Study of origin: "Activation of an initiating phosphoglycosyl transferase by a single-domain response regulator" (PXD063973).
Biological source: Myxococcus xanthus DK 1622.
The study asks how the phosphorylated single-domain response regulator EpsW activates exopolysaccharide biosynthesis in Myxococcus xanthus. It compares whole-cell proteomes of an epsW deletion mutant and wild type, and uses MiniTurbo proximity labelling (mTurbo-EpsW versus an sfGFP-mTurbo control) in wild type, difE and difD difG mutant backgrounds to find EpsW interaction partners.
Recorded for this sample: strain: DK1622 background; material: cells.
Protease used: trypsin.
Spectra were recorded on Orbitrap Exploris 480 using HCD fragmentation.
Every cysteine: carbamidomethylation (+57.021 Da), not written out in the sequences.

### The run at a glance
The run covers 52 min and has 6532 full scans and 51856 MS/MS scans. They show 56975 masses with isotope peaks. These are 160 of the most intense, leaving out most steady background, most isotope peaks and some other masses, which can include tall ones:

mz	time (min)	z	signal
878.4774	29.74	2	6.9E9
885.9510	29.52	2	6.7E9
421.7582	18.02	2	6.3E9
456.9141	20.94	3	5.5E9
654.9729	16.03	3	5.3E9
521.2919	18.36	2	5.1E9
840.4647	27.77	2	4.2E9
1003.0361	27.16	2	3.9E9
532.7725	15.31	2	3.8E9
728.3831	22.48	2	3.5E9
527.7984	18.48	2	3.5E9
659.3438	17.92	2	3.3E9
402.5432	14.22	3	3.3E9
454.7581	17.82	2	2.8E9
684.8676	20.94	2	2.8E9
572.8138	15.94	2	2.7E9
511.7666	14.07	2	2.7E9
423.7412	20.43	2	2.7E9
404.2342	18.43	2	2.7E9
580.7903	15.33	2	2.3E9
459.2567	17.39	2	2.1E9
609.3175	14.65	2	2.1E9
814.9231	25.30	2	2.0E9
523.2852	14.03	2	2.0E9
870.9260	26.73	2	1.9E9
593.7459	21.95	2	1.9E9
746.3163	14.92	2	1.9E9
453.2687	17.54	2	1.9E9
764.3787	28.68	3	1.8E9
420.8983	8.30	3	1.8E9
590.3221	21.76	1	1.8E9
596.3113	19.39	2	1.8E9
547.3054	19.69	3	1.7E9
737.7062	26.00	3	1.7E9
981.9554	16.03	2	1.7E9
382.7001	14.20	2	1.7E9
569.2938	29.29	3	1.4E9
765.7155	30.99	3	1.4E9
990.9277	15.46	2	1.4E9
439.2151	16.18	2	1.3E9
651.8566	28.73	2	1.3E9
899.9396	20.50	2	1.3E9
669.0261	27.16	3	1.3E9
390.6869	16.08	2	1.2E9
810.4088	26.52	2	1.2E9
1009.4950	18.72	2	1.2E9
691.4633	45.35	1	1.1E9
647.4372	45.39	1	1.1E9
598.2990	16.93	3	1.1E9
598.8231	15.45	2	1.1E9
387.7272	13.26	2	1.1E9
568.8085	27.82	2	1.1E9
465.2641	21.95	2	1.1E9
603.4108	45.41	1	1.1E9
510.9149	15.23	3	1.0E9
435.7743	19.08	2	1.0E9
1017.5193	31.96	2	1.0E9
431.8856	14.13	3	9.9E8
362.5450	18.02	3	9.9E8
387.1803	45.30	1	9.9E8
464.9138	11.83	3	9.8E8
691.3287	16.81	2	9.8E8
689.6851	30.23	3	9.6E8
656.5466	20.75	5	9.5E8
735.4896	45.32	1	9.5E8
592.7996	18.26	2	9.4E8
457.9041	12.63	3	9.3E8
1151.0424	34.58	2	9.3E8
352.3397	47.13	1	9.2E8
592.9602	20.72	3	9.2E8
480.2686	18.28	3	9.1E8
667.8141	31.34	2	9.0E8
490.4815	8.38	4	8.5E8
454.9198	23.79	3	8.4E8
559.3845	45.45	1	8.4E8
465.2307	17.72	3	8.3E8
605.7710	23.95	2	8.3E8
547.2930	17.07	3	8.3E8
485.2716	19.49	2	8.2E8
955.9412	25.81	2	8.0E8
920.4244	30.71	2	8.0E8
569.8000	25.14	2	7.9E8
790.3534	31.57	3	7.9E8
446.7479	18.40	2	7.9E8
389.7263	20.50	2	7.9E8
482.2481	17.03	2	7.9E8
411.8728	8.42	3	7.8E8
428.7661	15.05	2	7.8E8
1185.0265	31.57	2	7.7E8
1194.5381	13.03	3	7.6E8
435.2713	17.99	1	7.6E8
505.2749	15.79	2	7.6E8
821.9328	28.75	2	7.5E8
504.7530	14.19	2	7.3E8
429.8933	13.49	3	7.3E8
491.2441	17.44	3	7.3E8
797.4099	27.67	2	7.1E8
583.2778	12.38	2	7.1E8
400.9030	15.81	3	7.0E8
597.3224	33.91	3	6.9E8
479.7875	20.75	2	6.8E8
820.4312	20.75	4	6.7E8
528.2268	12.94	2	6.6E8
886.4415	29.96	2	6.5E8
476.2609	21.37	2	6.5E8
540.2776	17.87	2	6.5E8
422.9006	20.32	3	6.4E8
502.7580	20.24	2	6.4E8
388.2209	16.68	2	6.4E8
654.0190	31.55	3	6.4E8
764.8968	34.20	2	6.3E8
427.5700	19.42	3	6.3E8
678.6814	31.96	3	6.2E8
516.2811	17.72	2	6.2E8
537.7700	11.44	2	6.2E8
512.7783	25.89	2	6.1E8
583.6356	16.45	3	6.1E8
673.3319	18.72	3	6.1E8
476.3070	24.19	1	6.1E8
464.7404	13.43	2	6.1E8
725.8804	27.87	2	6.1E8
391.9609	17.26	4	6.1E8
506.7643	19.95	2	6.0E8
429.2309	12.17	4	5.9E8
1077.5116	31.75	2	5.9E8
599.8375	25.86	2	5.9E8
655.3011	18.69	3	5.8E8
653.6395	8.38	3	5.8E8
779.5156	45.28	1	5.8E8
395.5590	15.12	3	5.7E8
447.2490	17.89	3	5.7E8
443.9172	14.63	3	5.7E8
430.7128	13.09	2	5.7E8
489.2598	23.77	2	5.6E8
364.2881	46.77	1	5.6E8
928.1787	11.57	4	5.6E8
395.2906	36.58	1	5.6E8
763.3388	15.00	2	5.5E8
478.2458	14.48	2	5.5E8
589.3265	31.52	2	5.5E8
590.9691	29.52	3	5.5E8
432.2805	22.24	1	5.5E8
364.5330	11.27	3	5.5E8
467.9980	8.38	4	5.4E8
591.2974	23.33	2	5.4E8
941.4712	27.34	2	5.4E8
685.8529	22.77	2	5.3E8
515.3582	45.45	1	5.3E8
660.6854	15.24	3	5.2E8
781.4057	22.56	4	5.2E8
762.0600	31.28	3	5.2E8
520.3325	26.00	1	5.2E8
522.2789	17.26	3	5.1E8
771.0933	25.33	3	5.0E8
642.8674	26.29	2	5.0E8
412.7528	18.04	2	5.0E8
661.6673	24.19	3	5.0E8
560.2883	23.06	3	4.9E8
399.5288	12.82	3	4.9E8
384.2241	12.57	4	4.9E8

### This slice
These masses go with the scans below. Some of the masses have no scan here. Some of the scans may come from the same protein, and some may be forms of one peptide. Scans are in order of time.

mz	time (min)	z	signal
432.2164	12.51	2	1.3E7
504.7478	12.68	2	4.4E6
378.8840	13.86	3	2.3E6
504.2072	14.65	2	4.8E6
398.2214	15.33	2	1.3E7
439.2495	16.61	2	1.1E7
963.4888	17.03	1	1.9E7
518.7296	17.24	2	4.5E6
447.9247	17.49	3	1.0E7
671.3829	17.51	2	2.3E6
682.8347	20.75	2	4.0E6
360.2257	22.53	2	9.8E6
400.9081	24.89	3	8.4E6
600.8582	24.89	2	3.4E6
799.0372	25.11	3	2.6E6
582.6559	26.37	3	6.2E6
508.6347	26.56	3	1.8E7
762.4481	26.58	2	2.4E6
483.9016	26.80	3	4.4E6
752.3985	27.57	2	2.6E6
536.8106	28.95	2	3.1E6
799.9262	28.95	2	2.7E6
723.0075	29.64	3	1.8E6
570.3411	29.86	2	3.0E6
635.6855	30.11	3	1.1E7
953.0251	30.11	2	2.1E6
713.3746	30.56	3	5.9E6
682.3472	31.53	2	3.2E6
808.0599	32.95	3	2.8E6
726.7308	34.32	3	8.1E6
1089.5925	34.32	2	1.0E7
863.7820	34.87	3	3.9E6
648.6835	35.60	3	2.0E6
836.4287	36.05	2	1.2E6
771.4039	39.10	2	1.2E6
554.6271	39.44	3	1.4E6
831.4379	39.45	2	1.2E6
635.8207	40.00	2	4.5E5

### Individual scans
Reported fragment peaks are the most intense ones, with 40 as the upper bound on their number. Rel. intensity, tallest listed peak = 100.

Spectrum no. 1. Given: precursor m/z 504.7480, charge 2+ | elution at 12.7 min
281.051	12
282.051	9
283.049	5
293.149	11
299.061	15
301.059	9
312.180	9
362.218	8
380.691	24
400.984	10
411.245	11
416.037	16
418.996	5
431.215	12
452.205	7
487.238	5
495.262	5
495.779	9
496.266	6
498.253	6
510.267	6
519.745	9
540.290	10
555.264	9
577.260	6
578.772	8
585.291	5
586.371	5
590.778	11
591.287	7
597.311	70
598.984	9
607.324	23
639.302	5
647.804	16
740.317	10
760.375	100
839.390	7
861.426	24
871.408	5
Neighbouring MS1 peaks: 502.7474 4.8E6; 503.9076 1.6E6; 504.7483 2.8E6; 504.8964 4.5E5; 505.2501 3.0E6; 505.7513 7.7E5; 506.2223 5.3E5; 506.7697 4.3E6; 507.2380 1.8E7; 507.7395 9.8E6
Leading candidate: FTYGEVHR
How sure: firm
Competing matches: none
Protein: Long-chain-fatty-acid CoA ligase (MXAN_1528, Q1DC43)
Peak labels: 312.180: y2; 411.245: y3; 540.290: y4; 597.311: y5; 760.375: y6; 380.691: y6(2+); 861.426: y7; 431.215: y7(2+)

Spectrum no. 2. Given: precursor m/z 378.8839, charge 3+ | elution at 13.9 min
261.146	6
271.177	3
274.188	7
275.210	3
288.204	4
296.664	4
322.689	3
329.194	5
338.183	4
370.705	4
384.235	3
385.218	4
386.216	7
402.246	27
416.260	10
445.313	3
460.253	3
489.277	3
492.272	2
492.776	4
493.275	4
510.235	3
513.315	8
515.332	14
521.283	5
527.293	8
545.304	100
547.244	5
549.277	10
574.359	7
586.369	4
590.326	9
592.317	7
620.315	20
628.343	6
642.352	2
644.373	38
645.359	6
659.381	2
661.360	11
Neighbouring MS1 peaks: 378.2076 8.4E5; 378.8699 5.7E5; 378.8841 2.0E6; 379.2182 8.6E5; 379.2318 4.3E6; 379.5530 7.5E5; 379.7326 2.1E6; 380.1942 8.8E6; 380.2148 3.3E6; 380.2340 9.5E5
Leading candidate: TRGAYAIQVR
How sure: firm
Competing matches: none
Protein: TIGR02270 family protein (MXAN_2095, Q1DAK0)
Peak labels: 274.188: y2; 402.246: y3; 515.332: y4; 586.369: y5; 386.216: b4; 549.277: b5; 620.315: b6; 384.235: y3-18; 385.218: y3-17; 521.283: a5; 592.317: a6

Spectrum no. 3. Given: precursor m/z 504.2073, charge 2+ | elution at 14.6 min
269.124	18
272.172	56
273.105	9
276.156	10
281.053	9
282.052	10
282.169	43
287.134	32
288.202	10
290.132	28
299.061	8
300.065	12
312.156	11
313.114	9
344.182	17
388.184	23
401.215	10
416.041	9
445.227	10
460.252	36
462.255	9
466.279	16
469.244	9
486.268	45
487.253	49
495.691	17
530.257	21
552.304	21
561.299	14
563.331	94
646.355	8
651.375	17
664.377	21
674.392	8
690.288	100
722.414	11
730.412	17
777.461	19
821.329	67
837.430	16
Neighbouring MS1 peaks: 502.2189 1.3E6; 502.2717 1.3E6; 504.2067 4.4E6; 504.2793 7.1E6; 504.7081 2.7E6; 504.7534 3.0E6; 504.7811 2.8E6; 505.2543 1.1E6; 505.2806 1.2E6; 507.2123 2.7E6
Leading candidate: WMCEEPR
How sure: firm
Competing matches: none
Protein: TIGR02270 family protein (MXAN_2095, Q1DAK0)
Peak labels: 272.172: y2; 401.215: y3; 530.257: y4; 690.288: y5; 821.329: y6; 290.132: a2; 495.691: precursor-17(2+)

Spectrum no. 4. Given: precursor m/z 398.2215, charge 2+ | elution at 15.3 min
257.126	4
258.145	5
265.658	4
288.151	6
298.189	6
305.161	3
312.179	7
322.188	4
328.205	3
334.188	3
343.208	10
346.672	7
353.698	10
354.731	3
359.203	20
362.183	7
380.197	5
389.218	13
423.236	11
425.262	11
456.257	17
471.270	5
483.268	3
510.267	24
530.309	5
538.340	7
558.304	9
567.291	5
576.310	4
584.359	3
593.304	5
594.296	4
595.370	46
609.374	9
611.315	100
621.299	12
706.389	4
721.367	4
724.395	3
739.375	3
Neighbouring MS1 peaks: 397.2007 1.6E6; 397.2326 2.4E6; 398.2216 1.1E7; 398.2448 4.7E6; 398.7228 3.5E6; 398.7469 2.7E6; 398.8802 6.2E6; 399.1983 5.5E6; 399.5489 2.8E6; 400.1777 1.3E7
Leading candidate: ALTSTFR
How sure: firm
Competing matches: none
Protein: Long-chain-fatty-acid CoA ligase (MXAN_1528, Q1DC43)
Peak labels: 322.188: y2; 423.236: y3; 510.267: y4; 611.315: y5; 724.395: y6; 305.161: y2-17; 593.304: y5-18; 706.389: y6-18; 353.698: y6-18(2+); 389.218: precursor-18(2+)

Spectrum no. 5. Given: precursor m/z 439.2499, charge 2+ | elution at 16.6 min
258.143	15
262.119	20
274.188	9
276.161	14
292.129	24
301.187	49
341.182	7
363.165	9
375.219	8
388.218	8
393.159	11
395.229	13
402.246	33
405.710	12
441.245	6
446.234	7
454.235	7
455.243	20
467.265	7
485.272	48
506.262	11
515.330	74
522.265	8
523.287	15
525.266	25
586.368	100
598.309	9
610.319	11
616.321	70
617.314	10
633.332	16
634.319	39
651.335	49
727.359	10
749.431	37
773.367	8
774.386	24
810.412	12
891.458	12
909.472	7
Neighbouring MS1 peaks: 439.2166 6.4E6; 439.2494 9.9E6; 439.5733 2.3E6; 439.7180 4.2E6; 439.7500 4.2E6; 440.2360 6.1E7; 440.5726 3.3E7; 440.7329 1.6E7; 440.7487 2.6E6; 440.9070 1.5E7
Relative to scan 2, the neutral mass is about 257.14 Da lighter. Recurring here: scan 2's y2, y3, y4 and y5. Shifted by that mass: scan 2's b5 to 292.129 (b3 here), b6 to 363.165 (b4 here).
Leading candidate: GAYAIQVR
How sure: firm
Competing matches: none
Protein: TIGR02270 family protein (MXAN_2095, Q1DAK0)
Peak labels: 274.188: y2; 402.246: y3; 515.330: y4; 586.368: y5; 749.431: y6; 375.219: y6(2+); 292.129: b3; 363.165: b4
Apparently also in the isolation window: NFMPSPGK, 2+, precursor 439.21. Ions: 262.119: b2; 301.187: y3; 388.218: y4; 393.159: b3; 485.272: y5

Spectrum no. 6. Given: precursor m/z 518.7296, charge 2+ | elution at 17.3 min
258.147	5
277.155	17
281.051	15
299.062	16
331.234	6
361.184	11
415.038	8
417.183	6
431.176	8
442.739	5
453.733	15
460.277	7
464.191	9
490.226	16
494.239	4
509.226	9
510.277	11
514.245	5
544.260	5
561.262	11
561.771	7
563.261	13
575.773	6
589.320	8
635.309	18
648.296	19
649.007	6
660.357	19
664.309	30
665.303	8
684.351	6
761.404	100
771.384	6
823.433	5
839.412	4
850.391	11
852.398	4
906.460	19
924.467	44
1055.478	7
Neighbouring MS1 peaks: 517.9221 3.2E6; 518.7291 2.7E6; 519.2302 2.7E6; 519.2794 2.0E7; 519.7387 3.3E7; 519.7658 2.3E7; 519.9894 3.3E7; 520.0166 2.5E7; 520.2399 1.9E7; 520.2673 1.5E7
Leading candidate: DAWTVCER
How sure: good
Competing matches: none
Protein: TIGR02270 family protein (MXAN_2095, Q1DAK0)
Peak labels: 464.191: y3; 563.261: y4; 664.309: y5; 850.391: y6; 417.183: y6-17(2+)
Apparently also in the isolation window: IYTAEELAK, 2+, precursor 519.28. Ions: 277.155: b2; 331.234: y3; 460.277: y4; 589.320: y5; 660.357: y6; 761.404: y7; 924.467: y8

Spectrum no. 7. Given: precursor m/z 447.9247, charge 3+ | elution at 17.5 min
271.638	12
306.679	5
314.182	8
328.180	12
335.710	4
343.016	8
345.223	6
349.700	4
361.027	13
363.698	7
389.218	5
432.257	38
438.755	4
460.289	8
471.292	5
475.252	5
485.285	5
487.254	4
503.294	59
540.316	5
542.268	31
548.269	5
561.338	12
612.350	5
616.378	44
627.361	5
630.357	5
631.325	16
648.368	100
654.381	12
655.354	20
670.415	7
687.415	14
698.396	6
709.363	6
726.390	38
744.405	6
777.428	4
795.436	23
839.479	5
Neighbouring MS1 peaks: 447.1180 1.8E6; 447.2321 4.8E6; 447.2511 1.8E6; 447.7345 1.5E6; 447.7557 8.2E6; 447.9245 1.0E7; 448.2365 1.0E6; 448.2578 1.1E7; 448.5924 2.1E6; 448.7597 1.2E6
Leading candidate: QREQLALASAVR
How sure: firm
Competing matches: none
Protein: TIGR02270 family protein (MXAN_2095, Q1DAK0)
Peak labels: 345.223: y3; 432.257: y4; 503.294: y5; 616.378: y6; 687.415: y7; 542.268: b4; 271.638: b4(2+); 655.354: b5; 328.180: b5(2+); 726.390: b6; 363.698: b6(2+); 839.479: b7; 485.285: y5-18; 709.363: b6-17; 627.361: a5; 698.396: a6
Apparently also in the isolation window: VFSTTLAR, 2+, precursor 447.76. Ions: 460.289: y4; 561.338: y5; 648.368: y6; 795.436: y7

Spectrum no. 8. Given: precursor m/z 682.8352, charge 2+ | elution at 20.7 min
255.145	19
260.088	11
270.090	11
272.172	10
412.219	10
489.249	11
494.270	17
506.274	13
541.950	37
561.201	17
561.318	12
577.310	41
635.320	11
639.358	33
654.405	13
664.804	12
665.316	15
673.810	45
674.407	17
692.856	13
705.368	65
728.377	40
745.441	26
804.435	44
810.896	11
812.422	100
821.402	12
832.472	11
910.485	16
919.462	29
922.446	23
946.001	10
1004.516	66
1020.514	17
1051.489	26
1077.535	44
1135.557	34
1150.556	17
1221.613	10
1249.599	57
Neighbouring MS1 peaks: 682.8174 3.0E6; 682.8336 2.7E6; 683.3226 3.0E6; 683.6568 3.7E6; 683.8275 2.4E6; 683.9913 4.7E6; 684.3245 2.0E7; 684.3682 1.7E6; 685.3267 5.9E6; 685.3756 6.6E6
Leading candidate: RIYQLASGDMNP
How sure: firm
Competing matches: none
Protein: Long-chain-fatty-acid CoA ligase (MXAN_1528, Q1DC43)
Peak labels: 561.318: b4; 674.407: b5; 745.441: b6; 832.472: b7; 1004.516: b9; 1135.557: b10; 1249.599: b11; 1221.613: a11; 260.088: internal SGD

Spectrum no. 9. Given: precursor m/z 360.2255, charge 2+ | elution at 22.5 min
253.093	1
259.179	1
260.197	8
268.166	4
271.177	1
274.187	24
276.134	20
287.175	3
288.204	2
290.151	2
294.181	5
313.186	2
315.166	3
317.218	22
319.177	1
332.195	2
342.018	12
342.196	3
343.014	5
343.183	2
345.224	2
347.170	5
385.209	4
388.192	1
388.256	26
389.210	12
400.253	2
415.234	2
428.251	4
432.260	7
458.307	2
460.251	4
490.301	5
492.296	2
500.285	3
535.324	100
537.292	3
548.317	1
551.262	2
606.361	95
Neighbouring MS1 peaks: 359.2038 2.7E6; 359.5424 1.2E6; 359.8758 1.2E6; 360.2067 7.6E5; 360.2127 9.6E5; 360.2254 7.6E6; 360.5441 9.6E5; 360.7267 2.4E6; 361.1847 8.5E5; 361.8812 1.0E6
Leading candidate: LAFAGIK
How sure: firm
Competing matches: none
Protein: Long-chain-fatty-acid CoA ligase (MXAN_1528, Q1DC43)
Peak labels: 260.197: y2; 317.218: y3; 388.256: y4; 535.324: y5; 268.166: y5(2+); 606.361: y6; 332.195: b3; 460.251: b5; 432.260: a5; 276.134: internal FAG; 290.151: internal AFA; 347.170: internal AFAG

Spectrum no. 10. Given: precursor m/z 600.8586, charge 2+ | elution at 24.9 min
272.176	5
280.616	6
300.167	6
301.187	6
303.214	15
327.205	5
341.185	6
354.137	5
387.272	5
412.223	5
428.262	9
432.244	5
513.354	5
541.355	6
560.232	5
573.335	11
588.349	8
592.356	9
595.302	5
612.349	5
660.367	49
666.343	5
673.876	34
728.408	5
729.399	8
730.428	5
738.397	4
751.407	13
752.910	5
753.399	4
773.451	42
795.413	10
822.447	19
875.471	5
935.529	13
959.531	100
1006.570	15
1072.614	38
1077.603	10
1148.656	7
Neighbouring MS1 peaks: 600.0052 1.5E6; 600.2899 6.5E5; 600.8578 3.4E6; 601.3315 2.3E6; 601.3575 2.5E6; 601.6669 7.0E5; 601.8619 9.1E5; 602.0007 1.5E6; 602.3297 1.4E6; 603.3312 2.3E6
Leading candidate: KLWLSGELVR
How sure: firm
Competing matches: none
Protein: Long-chain-fatty-acid CoA ligase (MXAN_1528, Q1DC43)
Peak labels: 387.272: y3; 573.335: y5; 660.367: y6; 773.451: y7; 959.531: y8; 1072.614: y9; 428.262: b3

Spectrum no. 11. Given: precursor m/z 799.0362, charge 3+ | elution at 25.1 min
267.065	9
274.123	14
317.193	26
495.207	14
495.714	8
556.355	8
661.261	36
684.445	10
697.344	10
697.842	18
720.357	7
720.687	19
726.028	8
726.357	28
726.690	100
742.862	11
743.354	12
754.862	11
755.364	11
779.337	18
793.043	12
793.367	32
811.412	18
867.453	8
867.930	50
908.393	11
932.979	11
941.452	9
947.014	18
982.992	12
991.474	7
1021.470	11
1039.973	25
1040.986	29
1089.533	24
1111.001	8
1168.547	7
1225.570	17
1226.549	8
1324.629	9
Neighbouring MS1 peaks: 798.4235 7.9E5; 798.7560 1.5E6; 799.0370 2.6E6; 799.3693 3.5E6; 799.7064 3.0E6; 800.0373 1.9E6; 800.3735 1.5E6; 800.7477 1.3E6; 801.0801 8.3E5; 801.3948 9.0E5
Leading candidate: REEMDGRDFSLEQELQDAAR
How sure: tentative
Competing matches: none
Protein: Long-chain-fatty-acid CoA ligase (MXAN_1528, Q1DC43), if the peptide is right
Peak labels: 317.193: y3; 867.930: y15(2+); 661.261: b5; 495.207: b8(2+); 1039.973: b17(2+); 1111.001: b19(2+); 793.043: precursor-18(3+); 793.367: precursor-17(3+)

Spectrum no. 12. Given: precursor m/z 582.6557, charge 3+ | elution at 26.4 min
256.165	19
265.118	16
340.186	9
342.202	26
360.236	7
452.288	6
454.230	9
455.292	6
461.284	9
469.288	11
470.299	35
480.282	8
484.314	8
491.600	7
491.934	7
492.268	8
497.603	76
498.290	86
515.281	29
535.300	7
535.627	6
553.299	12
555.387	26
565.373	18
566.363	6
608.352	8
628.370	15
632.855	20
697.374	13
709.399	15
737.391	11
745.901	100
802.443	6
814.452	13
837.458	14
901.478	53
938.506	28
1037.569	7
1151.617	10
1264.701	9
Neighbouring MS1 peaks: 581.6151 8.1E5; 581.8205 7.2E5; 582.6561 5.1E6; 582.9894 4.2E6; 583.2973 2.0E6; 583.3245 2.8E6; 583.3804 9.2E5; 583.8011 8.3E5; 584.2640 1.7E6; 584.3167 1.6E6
Leading candidate: AALPELNVTQTFTGKR
How sure: firm
Competing matches: none
Protein: Long-chain-fatty-acid CoA ligase (MXAN_1528, Q1DC43)
Peak labels: 360.236: y3; 461.284: y4; 608.352: y5; 837.458: y7; 938.506: y8; 1151.617: y10; 1264.701: y11; 632.855: y11(2+); 697.374: y12(2+); 745.901: y13(2+); 497.603: y13(3+); 802.443: y14(2+); 535.300: y14(3+); 256.165: b3; 1037.569: b10; 737.391: y13-17(2+); 340.186: internal LPE; 454.230: internal PELN; 553.299: internal PELNV

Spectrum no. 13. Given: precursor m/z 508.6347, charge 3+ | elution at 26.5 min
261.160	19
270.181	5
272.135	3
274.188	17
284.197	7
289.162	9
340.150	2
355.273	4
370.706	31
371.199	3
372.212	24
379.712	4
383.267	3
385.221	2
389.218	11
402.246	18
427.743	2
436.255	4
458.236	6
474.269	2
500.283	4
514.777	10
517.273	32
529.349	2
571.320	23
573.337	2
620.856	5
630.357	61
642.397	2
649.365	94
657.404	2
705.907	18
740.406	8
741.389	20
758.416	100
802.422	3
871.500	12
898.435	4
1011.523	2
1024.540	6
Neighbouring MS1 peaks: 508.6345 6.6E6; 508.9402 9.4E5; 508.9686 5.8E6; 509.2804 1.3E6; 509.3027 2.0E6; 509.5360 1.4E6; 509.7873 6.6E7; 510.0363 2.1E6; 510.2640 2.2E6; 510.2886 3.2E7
Leading candidate: LLGVLLGDSRPEVR
How sure: firm
Competing matches: none
Protein: TIGR02270 family protein (MXAN_2095, Q1DAK0)
Peak labels: 274.188: y2; 500.283: y4; 372.212: y6(2+); 458.236: y8(2+); 514.777: y9(2+); 571.320: y10(2+); 620.856: y11(2+); 649.365: y12(2+); 705.907: y13(2+); 284.197: b3; 383.267: b4; 385.221: y3-18; 898.435: y8-17; 1011.523: y9-17; 355.273: a4; 270.181: internal LGV

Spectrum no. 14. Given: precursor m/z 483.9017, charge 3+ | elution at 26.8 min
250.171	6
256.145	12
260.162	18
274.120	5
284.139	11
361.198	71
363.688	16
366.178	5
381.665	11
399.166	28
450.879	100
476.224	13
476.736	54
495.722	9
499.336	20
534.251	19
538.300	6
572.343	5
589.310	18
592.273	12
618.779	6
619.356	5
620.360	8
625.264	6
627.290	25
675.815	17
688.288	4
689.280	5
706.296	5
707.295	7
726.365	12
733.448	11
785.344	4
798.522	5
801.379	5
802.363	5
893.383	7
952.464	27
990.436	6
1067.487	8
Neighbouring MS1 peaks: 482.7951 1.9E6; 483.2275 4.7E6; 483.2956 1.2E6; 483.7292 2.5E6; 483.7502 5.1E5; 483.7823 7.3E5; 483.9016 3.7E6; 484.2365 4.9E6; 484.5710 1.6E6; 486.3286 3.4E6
Leading candidate: VPWDPEHIDWR
How sure: firm
Competing matches: none
Protein: Long-chain-fatty-acid CoA ligase (MXAN_1528, Q1DC43)
Peak labels: 361.198: y2; 476.224: y3; 589.310: y4; 726.365: y5; 363.688: y5(2+); 952.464: y7; 476.736: y7(2+); 1067.487: y8; 534.251: y8(2+); 627.290: y9(2+); 675.815: y10(2+); 450.879: y10(3+); 618.779: y9-17(2+); 256.145: internal PW-28; 284.139: internal PW; 366.178: internal HID; 399.166: internal PWD; 592.273: internal PEHID; 625.264: internal PWDPE

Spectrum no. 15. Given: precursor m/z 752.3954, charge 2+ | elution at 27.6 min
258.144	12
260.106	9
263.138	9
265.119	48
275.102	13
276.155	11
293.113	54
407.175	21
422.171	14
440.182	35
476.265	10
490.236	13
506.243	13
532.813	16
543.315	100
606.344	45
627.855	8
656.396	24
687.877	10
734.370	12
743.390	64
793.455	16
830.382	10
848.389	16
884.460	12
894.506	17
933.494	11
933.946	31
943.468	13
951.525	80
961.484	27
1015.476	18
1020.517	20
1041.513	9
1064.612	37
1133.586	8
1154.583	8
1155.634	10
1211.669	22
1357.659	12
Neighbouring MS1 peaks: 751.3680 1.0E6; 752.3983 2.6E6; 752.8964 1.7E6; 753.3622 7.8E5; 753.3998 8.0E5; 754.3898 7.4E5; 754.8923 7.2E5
Leading candidate: EYFLGTHLPGLEK
How sure: firm
Competing matches: none
Protein: Long-chain-fatty-acid CoA ligase (MXAN_1528, Q1DC43)
Peak labels: 276.155: y2; 543.315: y5; 656.396: y6; 793.455: y7; 894.506: y8; 951.525: y9; 476.265: y9(2+); 1064.612: y10; 532.813: y10(2+); 1211.669: y11; 606.344: y11(2+); 687.877: y12(2+); 293.113: b2; 440.182: b3; 848.389: b7; 961.484: b8; 1357.659: b12; 258.144: y2-18; 275.102: b2-18; 422.171: b3-18; 830.382: b7-18; 943.468: b8-18; 265.119: a2; 743.390: precursor-18(2+)

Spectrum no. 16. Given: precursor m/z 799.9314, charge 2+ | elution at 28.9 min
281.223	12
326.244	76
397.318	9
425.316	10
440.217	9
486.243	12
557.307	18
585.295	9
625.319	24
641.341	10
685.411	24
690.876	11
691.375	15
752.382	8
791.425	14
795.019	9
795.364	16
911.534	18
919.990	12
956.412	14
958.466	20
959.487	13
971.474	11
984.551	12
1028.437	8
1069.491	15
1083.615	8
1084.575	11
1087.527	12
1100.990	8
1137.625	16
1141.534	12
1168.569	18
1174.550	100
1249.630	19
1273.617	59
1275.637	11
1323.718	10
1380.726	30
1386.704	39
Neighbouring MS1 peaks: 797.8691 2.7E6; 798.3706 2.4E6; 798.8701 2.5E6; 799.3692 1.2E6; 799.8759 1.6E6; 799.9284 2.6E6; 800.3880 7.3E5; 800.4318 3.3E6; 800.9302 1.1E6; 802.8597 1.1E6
Leading candidate: VLLVSENRPEWGIS
How sure: firm
Competing matches: none
Protein: Long-chain-fatty-acid CoA ligase (MXAN_1528, Q1DC43)
Peak labels: 958.466: y8; 1087.527: y9; 1174.550: y10; 1273.617: y11; 1386.704: y12; 326.244: b3; 425.316: b4; 911.534: b8; 1137.625: b10; 1323.718: b11; 1380.726: b12; 690.876: b12(2+); 1069.491: y9-18; 397.318: a4; 791.425: precursor-17(2+); 691.375: b12(2+) isotope

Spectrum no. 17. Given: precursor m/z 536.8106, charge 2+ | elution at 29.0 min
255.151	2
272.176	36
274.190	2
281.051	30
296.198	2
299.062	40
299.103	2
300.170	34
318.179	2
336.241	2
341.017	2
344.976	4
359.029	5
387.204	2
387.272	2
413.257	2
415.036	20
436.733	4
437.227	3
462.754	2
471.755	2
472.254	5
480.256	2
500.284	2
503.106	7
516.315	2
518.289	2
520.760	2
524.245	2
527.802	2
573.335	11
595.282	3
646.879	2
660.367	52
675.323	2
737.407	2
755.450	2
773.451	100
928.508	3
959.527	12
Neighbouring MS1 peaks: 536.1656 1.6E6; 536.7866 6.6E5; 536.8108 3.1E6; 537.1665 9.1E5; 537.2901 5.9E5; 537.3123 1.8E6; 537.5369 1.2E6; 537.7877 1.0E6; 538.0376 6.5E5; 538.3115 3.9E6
Relative to scan 10, this peptide measures about 128.10 Da lighter. Recurring here: scan 10's y3, y5, y6, y7 and y8. Shifted by that mass: that scan's b3 to 300.170 (b2 here).
Leading candidate: LWLSGELVR
How sure: firm
Competing matches: none
Protein: Long-chain-fatty-acid CoA ligase (MXAN_1528, Q1DC43)
Peak labels: 274.190: y2; 387.272: y3; 516.315: y4; 573.335: y5; 660.367: y6; 773.451: y7; 959.527: y8; 300.170: b2; 413.257: b3; 500.284: b4; 755.450: y7-18; 471.755: y8-17(2+); 272.176: a2; 527.802: precursor-18(2+); 387.204: internal WLS

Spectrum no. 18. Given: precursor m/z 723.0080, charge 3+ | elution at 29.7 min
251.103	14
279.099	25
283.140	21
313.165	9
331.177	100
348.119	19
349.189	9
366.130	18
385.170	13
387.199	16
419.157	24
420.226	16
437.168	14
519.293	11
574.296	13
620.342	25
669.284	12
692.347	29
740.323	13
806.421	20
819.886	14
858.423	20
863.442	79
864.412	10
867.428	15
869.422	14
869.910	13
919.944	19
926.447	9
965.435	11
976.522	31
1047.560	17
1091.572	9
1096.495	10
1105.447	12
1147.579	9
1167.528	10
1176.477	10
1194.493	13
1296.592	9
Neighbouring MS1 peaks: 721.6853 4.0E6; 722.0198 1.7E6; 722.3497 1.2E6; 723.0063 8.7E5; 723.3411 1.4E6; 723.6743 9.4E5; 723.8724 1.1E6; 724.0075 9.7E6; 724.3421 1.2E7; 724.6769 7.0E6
Leading candidate: GDGVTVASLAEAMTGDPAHPDR
How sure: good
Competing matches: none
Protein: Long-chain-fatty-acid CoA ligase (MXAN_1528, Q1DC43)
Peak labels: 387.199: y3; 692.347: y6; 864.412: y8; 965.435: y9; 1096.495: y10; 1167.528: y11; 1296.592: y12; 819.886: y16(2+); 869.422: y17(2+); 919.944: y18(2+)

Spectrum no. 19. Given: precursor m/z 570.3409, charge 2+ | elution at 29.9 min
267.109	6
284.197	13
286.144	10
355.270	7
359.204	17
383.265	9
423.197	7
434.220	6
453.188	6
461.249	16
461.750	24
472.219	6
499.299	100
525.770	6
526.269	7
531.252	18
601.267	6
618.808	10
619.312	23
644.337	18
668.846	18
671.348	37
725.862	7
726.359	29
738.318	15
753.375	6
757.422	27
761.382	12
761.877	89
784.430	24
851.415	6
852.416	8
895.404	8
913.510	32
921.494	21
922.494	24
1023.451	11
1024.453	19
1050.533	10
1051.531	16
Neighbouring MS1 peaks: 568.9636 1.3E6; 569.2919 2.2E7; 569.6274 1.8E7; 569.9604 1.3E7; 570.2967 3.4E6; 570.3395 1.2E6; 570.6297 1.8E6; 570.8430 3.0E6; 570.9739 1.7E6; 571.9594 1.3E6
Leading candidate: LLGVLLGDSRP
How sure: firm
Competing matches: none
Protein: TIGR02270 family protein (MXAN_2095, Q1DAK0)
Peak labels: 359.204: y3; 531.252: y5; 644.337: y6; 757.422: y7; 913.510: y9; 284.197: b3; 383.265: b4; 355.270: a4

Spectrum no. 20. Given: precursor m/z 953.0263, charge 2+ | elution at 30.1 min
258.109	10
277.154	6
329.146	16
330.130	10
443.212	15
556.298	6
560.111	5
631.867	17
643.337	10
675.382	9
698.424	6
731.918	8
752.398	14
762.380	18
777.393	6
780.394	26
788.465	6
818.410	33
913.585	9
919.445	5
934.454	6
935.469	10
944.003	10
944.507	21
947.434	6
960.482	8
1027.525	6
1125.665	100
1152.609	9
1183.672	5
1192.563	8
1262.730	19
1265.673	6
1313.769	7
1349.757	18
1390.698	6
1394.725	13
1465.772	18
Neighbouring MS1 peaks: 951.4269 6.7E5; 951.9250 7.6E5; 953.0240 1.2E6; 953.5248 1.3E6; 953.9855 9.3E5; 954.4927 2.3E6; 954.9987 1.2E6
Leading candidate: AEELLSHPDALVVTAALR
How sure: good
Competing matches: none
Protein: TIGR02270 family protein (MXAN_2095, Q1DAK0)
Peak labels: 913.585: y9; 1125.665: y11; 1262.730: y12; 631.867: y12(2+); 1349.757: y13; 675.382: y13(2+); 731.918: y14(2+); 788.465: y15(2+); 330.130: b3; 443.212: b4; 556.298: b5; 643.337: b6; 780.394: b7; 762.380: b7-18; 752.398: a7; 944.507: precursor-17(2+)
Apparently also in the isolation window: DAAAIAEIDGVVSFGKDTK, 2+, precursor 953.99. Ions: 258.109: b3; 329.146: b4; 1265.673: y12; 1394.725: y13

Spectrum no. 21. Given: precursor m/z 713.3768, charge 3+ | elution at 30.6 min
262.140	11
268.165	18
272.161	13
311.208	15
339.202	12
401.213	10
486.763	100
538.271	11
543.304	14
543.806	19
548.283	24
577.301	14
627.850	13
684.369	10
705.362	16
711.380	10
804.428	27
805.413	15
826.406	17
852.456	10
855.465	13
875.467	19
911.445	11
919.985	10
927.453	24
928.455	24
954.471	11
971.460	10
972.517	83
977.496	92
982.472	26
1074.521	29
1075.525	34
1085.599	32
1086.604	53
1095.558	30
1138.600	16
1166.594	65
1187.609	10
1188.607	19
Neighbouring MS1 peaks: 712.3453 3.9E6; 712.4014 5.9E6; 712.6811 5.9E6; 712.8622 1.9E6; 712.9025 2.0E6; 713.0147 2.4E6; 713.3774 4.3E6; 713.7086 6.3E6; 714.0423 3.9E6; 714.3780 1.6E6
Leading candidate: AIDEVRPAWGAPAVQAMLDK
How sure: firm
Competing matches: none
Protein: Long-chain-fatty-acid CoA ligase (MXAN_1528, Q1DC43)
Peak labels: 262.140: y2; 577.301: y5; 705.362: y6; 804.428: y7; 875.467: y8; 972.517: y9; 486.763: y9(2+); 855.465: y16(2+); 919.985: y17(2+); 977.496: y18(2+); 684.369: b6; 852.456: b8; 1095.558: b10; 548.283: b10(2+); 1166.594: b11; 272.161: a3; 1138.600: a11; 268.165: internal PAV; 339.202: internal APAV

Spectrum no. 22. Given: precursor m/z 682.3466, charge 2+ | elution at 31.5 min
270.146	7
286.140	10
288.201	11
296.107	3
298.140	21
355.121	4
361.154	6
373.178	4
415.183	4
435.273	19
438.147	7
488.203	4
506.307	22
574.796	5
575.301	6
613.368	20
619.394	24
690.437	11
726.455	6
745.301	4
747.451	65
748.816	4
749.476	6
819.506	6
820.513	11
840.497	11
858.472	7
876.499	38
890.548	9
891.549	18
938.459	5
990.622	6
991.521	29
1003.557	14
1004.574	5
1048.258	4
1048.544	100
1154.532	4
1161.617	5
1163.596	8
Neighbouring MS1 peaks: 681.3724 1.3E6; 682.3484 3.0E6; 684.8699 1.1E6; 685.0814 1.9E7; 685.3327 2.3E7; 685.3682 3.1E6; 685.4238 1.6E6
Leading candidate: DSLGDEGALAFIR
How sure: firm
Competing matches: none
Protein: Long-chain-fatty-acid CoA ligase (MXAN_1528, Q1DC43)
Peak labels: 288.201: y2; 435.273: y3; 506.307: y4; 619.394: y5; 690.437: y6; 747.451: y7; 876.499: y8; 991.521: y9; 1048.544: y10; 1161.617: y11; 373.178: b4; 488.203: b5; 745.301: b8; 858.472: y8-18; 298.140: b3-18; 286.140: internal LGD; 415.183: internal LGDE

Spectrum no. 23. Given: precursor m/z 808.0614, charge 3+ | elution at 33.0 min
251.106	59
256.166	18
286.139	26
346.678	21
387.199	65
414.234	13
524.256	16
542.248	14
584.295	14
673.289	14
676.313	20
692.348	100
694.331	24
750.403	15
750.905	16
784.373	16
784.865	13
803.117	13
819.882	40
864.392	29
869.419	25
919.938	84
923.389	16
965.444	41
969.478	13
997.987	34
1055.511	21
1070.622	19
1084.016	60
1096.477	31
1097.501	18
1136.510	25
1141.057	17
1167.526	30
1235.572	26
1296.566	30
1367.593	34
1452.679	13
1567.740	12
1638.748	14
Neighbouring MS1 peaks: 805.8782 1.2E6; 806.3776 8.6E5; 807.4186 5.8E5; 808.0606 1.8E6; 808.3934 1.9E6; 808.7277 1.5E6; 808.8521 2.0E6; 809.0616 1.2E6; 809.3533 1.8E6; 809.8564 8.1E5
Compared with scan 18, this peptide measures about 255.16 Da heavier. Recurring here: that scan's y8, y9, y10, y11, y12, y16(2+), y17(2+) and y18(2+).
Leading candidate: AALGDGVTVASLAEAMTGDPAHPDR
How sure: firm
Competing matches: none
Protein: Long-chain-fatty-acid CoA ligase (MXAN_1528, Q1DC43)
Peak labels: 387.199: y3; 524.256: y4; 692.348: y6; 346.678: y6(2+); 864.392: y8; 965.444: y9; 1096.477: y10; 1167.526: y11; 1296.566: y12; 1367.593: y13; 1567.740: y15; 784.373: y15(2+); 1638.748: y16; 819.882: y16(2+); 869.419: y17(2+); 919.938: y18(2+); 969.478: y19(2+); 997.987: y20(2+); 1055.511: y21(2+); 1084.016: y22(2+); 256.166: b3; 584.295: b7; 286.139: internal LGD

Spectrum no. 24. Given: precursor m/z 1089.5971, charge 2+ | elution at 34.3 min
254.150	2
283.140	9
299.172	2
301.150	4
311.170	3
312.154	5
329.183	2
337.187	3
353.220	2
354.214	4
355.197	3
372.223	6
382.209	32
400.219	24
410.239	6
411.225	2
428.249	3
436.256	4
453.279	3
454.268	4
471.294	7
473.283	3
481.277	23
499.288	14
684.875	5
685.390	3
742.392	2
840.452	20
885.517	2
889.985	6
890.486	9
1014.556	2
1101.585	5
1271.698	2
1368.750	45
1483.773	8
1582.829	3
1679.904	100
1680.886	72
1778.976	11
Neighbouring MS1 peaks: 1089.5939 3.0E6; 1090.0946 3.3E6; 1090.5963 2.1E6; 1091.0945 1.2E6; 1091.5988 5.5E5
Leading candidate: AGATVVPVDPGLSEAELVNIAR
How sure: firm
Competing matches: none
Protein: Long-chain-fatty-acid CoA ligase (MXAN_1528, Q1DC43)
Peak labels: 473.283: y4; 885.517: y8; 1014.556: y9; 1101.585: y10; 1271.698: y12; 1368.750: y13; 684.875: y13(2+); 1483.773: y14; 742.392: y14(2+); 1582.829: y15; 1679.904: y16; 840.452: y16(2+); 1778.976: y17; 889.985: y17(2+); 301.150: b4; 400.219: b5; 499.288: b6; 283.140: b4-18; 382.209: b5-18; 481.277: b6-18; 372.223: a5; 471.294: a6; 299.172: internal NIA; 312.154: internal PVD; 329.183: internal GATV; 355.197: internal PGLS; 411.225: internal VPVD; 890.486: y17(2+) isotope

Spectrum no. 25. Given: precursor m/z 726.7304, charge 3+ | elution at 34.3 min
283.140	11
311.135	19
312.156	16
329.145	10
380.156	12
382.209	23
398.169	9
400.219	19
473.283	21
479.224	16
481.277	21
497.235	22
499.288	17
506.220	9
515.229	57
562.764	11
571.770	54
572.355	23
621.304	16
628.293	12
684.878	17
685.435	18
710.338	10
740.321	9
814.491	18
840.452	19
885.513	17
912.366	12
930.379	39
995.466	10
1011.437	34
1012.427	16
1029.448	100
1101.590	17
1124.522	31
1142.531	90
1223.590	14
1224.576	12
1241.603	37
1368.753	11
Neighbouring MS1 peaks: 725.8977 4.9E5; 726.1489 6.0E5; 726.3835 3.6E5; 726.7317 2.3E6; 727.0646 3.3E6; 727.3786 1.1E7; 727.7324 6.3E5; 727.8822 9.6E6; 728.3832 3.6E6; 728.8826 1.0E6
Same neutral mass as scan 24, in a different charge state and at about the same time. The peaks in common include that scan's b5, b6, y4, y8, y10, y13, y13(2+) and y16(2+).
Leading candidate: AGATVVPVDPGLSEAELVNIAR
How sure: good
Competing matches: none
Protein: Long-chain-fatty-acid CoA ligase (MXAN_1528, Q1DC43)
Peak labels: 473.283: y4; 572.355: y5; 685.435: y6; 885.513: y8; 1101.590: y10; 1368.753: y13; 684.878: y13(2+); 840.452: y16(2+); 400.219: b5; 499.288: b6; 283.140: b4-18; 382.209: b5-18; 481.277: b6-18; 312.156: internal PVD

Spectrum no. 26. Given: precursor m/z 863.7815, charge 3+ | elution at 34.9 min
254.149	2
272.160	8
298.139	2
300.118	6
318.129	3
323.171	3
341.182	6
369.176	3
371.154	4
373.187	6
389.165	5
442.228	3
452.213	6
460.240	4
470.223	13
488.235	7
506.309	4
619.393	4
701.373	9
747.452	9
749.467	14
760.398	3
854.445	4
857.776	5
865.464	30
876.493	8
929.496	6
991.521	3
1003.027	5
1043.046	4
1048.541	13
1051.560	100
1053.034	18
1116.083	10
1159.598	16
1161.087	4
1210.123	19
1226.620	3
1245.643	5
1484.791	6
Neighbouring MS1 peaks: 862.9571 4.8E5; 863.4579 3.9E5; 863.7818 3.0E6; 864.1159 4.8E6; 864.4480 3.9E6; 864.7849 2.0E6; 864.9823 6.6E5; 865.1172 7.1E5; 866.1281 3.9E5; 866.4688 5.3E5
Compared with scan 22, the neutral mass is about 1225.64 Da heavier. Shared peaks include scan 22's y4, y5, y7, y8, y9 and y10.
Leading candidate: VATSEPFQPLRDSLGDEGALAFIR
How sure: firm
Competing matches: none
Protein: Long-chain-fatty-acid CoA ligase (MXAN_1528, Q1DC43)
Peak labels: 506.309: y4; 619.393: y5; 747.452: y7; 876.493: y8; 991.521: y9; 1048.541: y10; 760.398: y14(2+); 865.464: y16(2+); 929.496: y17(2+); 1003.027: y18(2+); 1051.560: y19(2+); 1116.083: y20(2+); 1159.598: y21(2+); 1210.123: y22(2+); 1245.643: y23(2+); 272.160: b3; 488.235: b5; 1043.046: y19-17(2+); 254.149: b3-18; 341.182: b4-18; 470.223: b5-18; 460.240: a5; 857.776: precursor-18(3+); 300.118: internal TSE-18; 318.129: internal TSE; 373.187: internal PFQ; 389.165: internal ATSE

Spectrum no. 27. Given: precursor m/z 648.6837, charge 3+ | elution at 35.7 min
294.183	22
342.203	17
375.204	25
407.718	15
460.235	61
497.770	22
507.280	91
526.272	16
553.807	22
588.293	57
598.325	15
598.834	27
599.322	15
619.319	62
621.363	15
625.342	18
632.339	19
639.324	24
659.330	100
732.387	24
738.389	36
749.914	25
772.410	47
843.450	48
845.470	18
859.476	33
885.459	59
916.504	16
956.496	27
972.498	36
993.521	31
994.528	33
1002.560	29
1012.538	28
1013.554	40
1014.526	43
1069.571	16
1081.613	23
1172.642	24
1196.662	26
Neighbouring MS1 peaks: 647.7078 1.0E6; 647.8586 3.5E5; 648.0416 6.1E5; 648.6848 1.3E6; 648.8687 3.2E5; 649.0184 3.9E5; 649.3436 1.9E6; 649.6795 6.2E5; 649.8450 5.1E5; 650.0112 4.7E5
Leading candidate: GKPFTGASLLEALAQGPMR
How sure: good
Competing matches: none
Protein: TIGR02270 family protein (MXAN_2095, Q1DAK0)
Peak labels: 460.235: y4; 588.293: y5; 659.330: y6; 772.410: y7; 843.450: y8; 972.498: y9; 859.476: b9; 1172.642: b12; 885.459: b18(2+)

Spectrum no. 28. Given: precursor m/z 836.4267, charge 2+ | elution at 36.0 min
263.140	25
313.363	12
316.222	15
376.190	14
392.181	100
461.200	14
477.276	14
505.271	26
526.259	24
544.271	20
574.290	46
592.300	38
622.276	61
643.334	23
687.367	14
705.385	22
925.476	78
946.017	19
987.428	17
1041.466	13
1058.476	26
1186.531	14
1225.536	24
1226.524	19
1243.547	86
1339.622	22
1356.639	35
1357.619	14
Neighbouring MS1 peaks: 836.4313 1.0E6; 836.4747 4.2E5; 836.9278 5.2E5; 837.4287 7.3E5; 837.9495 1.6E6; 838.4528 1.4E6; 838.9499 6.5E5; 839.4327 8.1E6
Leading candidate: VSLDEVDDNAQGIIAL
How sure: good
Competing matches: none
Protein: Long-chain-fatty-acid CoA ligase (MXAN_1528, Q1DC43)
Peak labels: 316.222: y3; 544.271: b5; 643.334: b6; 987.428: b9; 1058.476: b10; 1186.531: b11; 1243.547: b12; 1356.639: b13; 526.259: b5-18; 1225.536: b12-18; 1226.524: b12-17; 1339.622: b13-17

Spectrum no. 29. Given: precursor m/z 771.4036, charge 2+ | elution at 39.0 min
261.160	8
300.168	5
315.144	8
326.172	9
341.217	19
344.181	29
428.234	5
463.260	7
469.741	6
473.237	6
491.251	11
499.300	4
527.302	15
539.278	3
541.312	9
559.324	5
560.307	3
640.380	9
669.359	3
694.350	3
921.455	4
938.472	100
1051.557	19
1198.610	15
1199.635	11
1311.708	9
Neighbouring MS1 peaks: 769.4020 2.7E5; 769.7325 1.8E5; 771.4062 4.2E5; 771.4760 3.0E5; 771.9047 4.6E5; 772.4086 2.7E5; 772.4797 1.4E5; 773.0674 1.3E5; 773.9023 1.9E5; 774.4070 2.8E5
Leading candidate: TELFLPFLYENR
How sure: good
Competing matches: none
Protein: Long-chain-fatty-acid CoA ligase (MXAN_1528, Q1DC43)
Peak labels: 694.350: y5; 938.472: y7; 469.741: y7(2+); 1051.557: y8; 1311.708: y10; 344.181: b3; 491.251: b4; 921.455: y7-17; 326.172: b3-18; 473.237: b4-18; 261.160: internal LF

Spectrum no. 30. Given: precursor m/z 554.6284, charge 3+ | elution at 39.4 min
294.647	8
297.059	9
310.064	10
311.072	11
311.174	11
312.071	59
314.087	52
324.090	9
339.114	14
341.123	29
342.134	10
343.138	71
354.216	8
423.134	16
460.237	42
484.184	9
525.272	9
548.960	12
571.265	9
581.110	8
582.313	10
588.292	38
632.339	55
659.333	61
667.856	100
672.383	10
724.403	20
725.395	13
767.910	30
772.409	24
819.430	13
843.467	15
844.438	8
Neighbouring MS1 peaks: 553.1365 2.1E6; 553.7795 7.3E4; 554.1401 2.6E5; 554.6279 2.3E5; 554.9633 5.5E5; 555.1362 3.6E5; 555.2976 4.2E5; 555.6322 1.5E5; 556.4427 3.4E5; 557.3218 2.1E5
Compared with scan 27, the neutral mass is about 282.17 Da lighter. Shared peaks include that scan's y4, y5, y6, y7 and y8.
Leading candidate: FTGASLLEALAQGPMR
How sure: good
Competing matches: none
Protein: TIGR02270 family protein (MXAN_2095, Q1DAK0)
Peak labels: 460.237: y4; 588.292: y5; 294.647: y5(2+); 659.333: y6; 772.409: y7; 843.467: y8; 819.430: b8; 571.265: y5-17; 672.383: b7-18; 548.960: precursor-17(3+)

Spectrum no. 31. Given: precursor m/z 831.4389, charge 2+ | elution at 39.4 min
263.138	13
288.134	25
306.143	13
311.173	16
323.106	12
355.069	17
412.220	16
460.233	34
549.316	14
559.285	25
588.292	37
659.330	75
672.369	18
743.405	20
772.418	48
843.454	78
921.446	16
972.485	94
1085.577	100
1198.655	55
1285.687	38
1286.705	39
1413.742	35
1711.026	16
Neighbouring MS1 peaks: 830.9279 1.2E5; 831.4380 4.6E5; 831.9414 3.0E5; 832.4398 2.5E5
The same neutral mass as scan 30, at another charge and at about the same time. Shared peaks include scan 30's y4, y5, y6, y7 and y8.
Leading candidate: FTGASLLEALAQGPMR
How sure: firm
Competing matches: none
Protein: TIGR02270 family protein (MXAN_2095, Q1DAK0)
Peak labels: 460.233: y4; 588.292: y5; 659.330: y6; 772.418: y7; 843.454: y8; 972.485: y9; 1085.577: y10; 1198.655: y11; 1285.687: y12; 1413.742: y14; 306.143: b3; 288.134: b3-18; 559.285: b6-18; 672.369: b7-18

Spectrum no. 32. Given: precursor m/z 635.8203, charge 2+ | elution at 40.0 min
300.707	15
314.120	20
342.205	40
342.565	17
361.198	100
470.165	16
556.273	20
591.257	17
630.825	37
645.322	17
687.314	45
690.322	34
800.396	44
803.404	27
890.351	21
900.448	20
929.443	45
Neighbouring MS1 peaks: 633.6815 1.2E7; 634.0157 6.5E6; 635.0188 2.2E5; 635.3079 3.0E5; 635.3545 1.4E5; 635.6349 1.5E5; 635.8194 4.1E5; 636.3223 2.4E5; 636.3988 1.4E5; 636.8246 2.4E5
Leading candidate: DLLELMEATVH
How sure: good
Competing matches: none
Protein: Long-chain-fatty-acid CoA ligase (MXAN_1528, Q1DC43)
Peak labels: 556.273: y5; 687.314: y6; 800.396: y7; 929.443: y8; 342.205: b3

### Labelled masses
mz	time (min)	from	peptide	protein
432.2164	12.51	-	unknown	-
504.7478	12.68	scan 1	FTYGEVHR	Long-chain-fatty-acid CoA ligase (Q1DC43)
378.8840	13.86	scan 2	TRGAYAIQVR	TIGR02270 family protein (Q1DAK0)
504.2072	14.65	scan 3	WMCEEPR	TIGR02270 family protein (Q1DAK0)
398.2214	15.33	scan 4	ALTSTFR	Long-chain-fatty-acid CoA ligase (Q1DC43)
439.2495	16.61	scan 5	GAYAIQVR	TIGR02270 family protein (Q1DAK0)
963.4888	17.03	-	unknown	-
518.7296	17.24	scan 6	DAWTVCER	TIGR02270 family protein (Q1DAK0)
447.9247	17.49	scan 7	QREQLALASAVR	TIGR02270 family protein (Q1DAK0)
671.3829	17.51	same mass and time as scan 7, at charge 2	QREQLALASAVR	TIGR02270 family protein (Q1DAK0)
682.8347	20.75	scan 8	RIYQLASGDMNP	Long-chain-fatty-acid CoA ligase (Q1DC43)
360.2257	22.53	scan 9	LAFAGIK	Long-chain-fatty-acid CoA ligase (Q1DC43)
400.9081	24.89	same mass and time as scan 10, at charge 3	KLWLSGELVR	Long-chain-fatty-acid CoA ligase (Q1DC43)
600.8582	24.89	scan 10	KLWLSGELVR	Long-chain-fatty-acid CoA ligase (Q1DC43)
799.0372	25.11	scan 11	REEMDGRDFSLEQELQDAAR (uncertain)	Long-chain-fatty-acid CoA ligase (Q1DC43), if the peptide is right
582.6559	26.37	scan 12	AALPELNVTQTFTGKR	Long-chain-fatty-acid CoA ligase (Q1DC43)
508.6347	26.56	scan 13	LLGVLLGDSRPEVR	TIGR02270 family protein (Q1DAK0)
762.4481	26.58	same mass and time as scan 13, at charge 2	LLGVLLGDSRPEVR	TIGR02270 family protein (Q1DAK0)
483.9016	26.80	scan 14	VPWDPEHIDWR	Long-chain-fatty-acid CoA ligase (Q1DC43)
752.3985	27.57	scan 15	EYFLGTHLPGLEK	Long-chain-fatty-acid CoA ligase (Q1DC43)
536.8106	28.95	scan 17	LWLSGELVR	Long-chain-fatty-acid CoA ligase (Q1DC43)
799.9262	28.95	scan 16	VLLVSENRPEWGIS	Long-chain-fatty-acid CoA ligase (Q1DC43)
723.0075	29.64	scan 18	GDGVTVASLAEAMTGDPAHPDR	Long-chain-fatty-acid CoA ligase (Q1DC43)
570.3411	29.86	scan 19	LLGVLLGDSRP	TIGR02270 family protein (Q1DAK0)
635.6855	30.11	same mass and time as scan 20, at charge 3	AEELLSHPDALVVTAALR	TIGR02270 family protein (Q1DAK0)
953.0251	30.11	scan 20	AEELLSHPDALVVTAALR	TIGR02270 family protein (Q1DAK0)
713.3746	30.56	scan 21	AIDEVRPAWGAPAVQAMLDK	Long-chain-fatty-acid CoA ligase (Q1DC43)
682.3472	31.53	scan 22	DSLGDEGALAFIR	Long-chain-fatty-acid CoA ligase (Q1DC43)
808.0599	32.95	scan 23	AALGDGVTVASLAEAMTGDPAHPDR	Long-chain-fatty-acid CoA ligase (Q1DC43)
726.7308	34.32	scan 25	AGATVVPVDPGLSEAELVNIAR	Long-chain-fatty-acid CoA ligase (Q1DC43)
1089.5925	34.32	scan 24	AGATVVPVDPGLSEAELVNIAR	Long-chain-fatty-acid CoA ligase (Q1DC43)
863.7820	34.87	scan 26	VATSEPFQPLRDSLGDEGALAFIR	Long-chain-fatty-acid CoA ligase (Q1DC43)
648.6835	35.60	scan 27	GKPFTGASLLEALAQGPMR	TIGR02270 family protein (Q1DAK0)
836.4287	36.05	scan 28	VSLDEVDDNAQGIIAL	Long-chain-fatty-acid CoA ligase (Q1DC43)
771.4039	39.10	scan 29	TELFLPFLYENR	Long-chain-fatty-acid CoA ligase (Q1DC43)
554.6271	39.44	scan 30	FTGASLLEALAQGPMR	TIGR02270 family protein (Q1DAK0)
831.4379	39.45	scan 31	FTGASLLEALAQGPMR	TIGR02270 family protein (Q1DAK0)
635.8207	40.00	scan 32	DLLELMEATVH	Long-chain-fatty-acid CoA ligase (Q1DC43)

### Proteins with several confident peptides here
- Scans 1, 4, 8, 9, 10, 12, 14, 15, 16, 17, 18, 21, 22, 23, 24, 25, 26, 28, 29 and 32: 19 peptides of Long-chain-fatty-acid CoA ligase (MXAN_1528, Q1DC43). These scans cover residues 2-17, 66-89, 220-226, 255-264, 327-333, 372-383, 446-465, 468-495, 518-541, 562-572, 591-598, 618-631, 638-659 and 681-705 of its 1470 residues. Scan 11 may belong here too.
- Scans 2, 3, 5, 6, 7, 13, 19, 20, 27, 30 and 31: 10 peptides of TIGR02270 family protein (MXAN_2095, Q1DAK0). These scans cover residues 148-165, 178-191, 205-212, 273-279, 359-377, 390-399 and 405-416 of its 426 residues.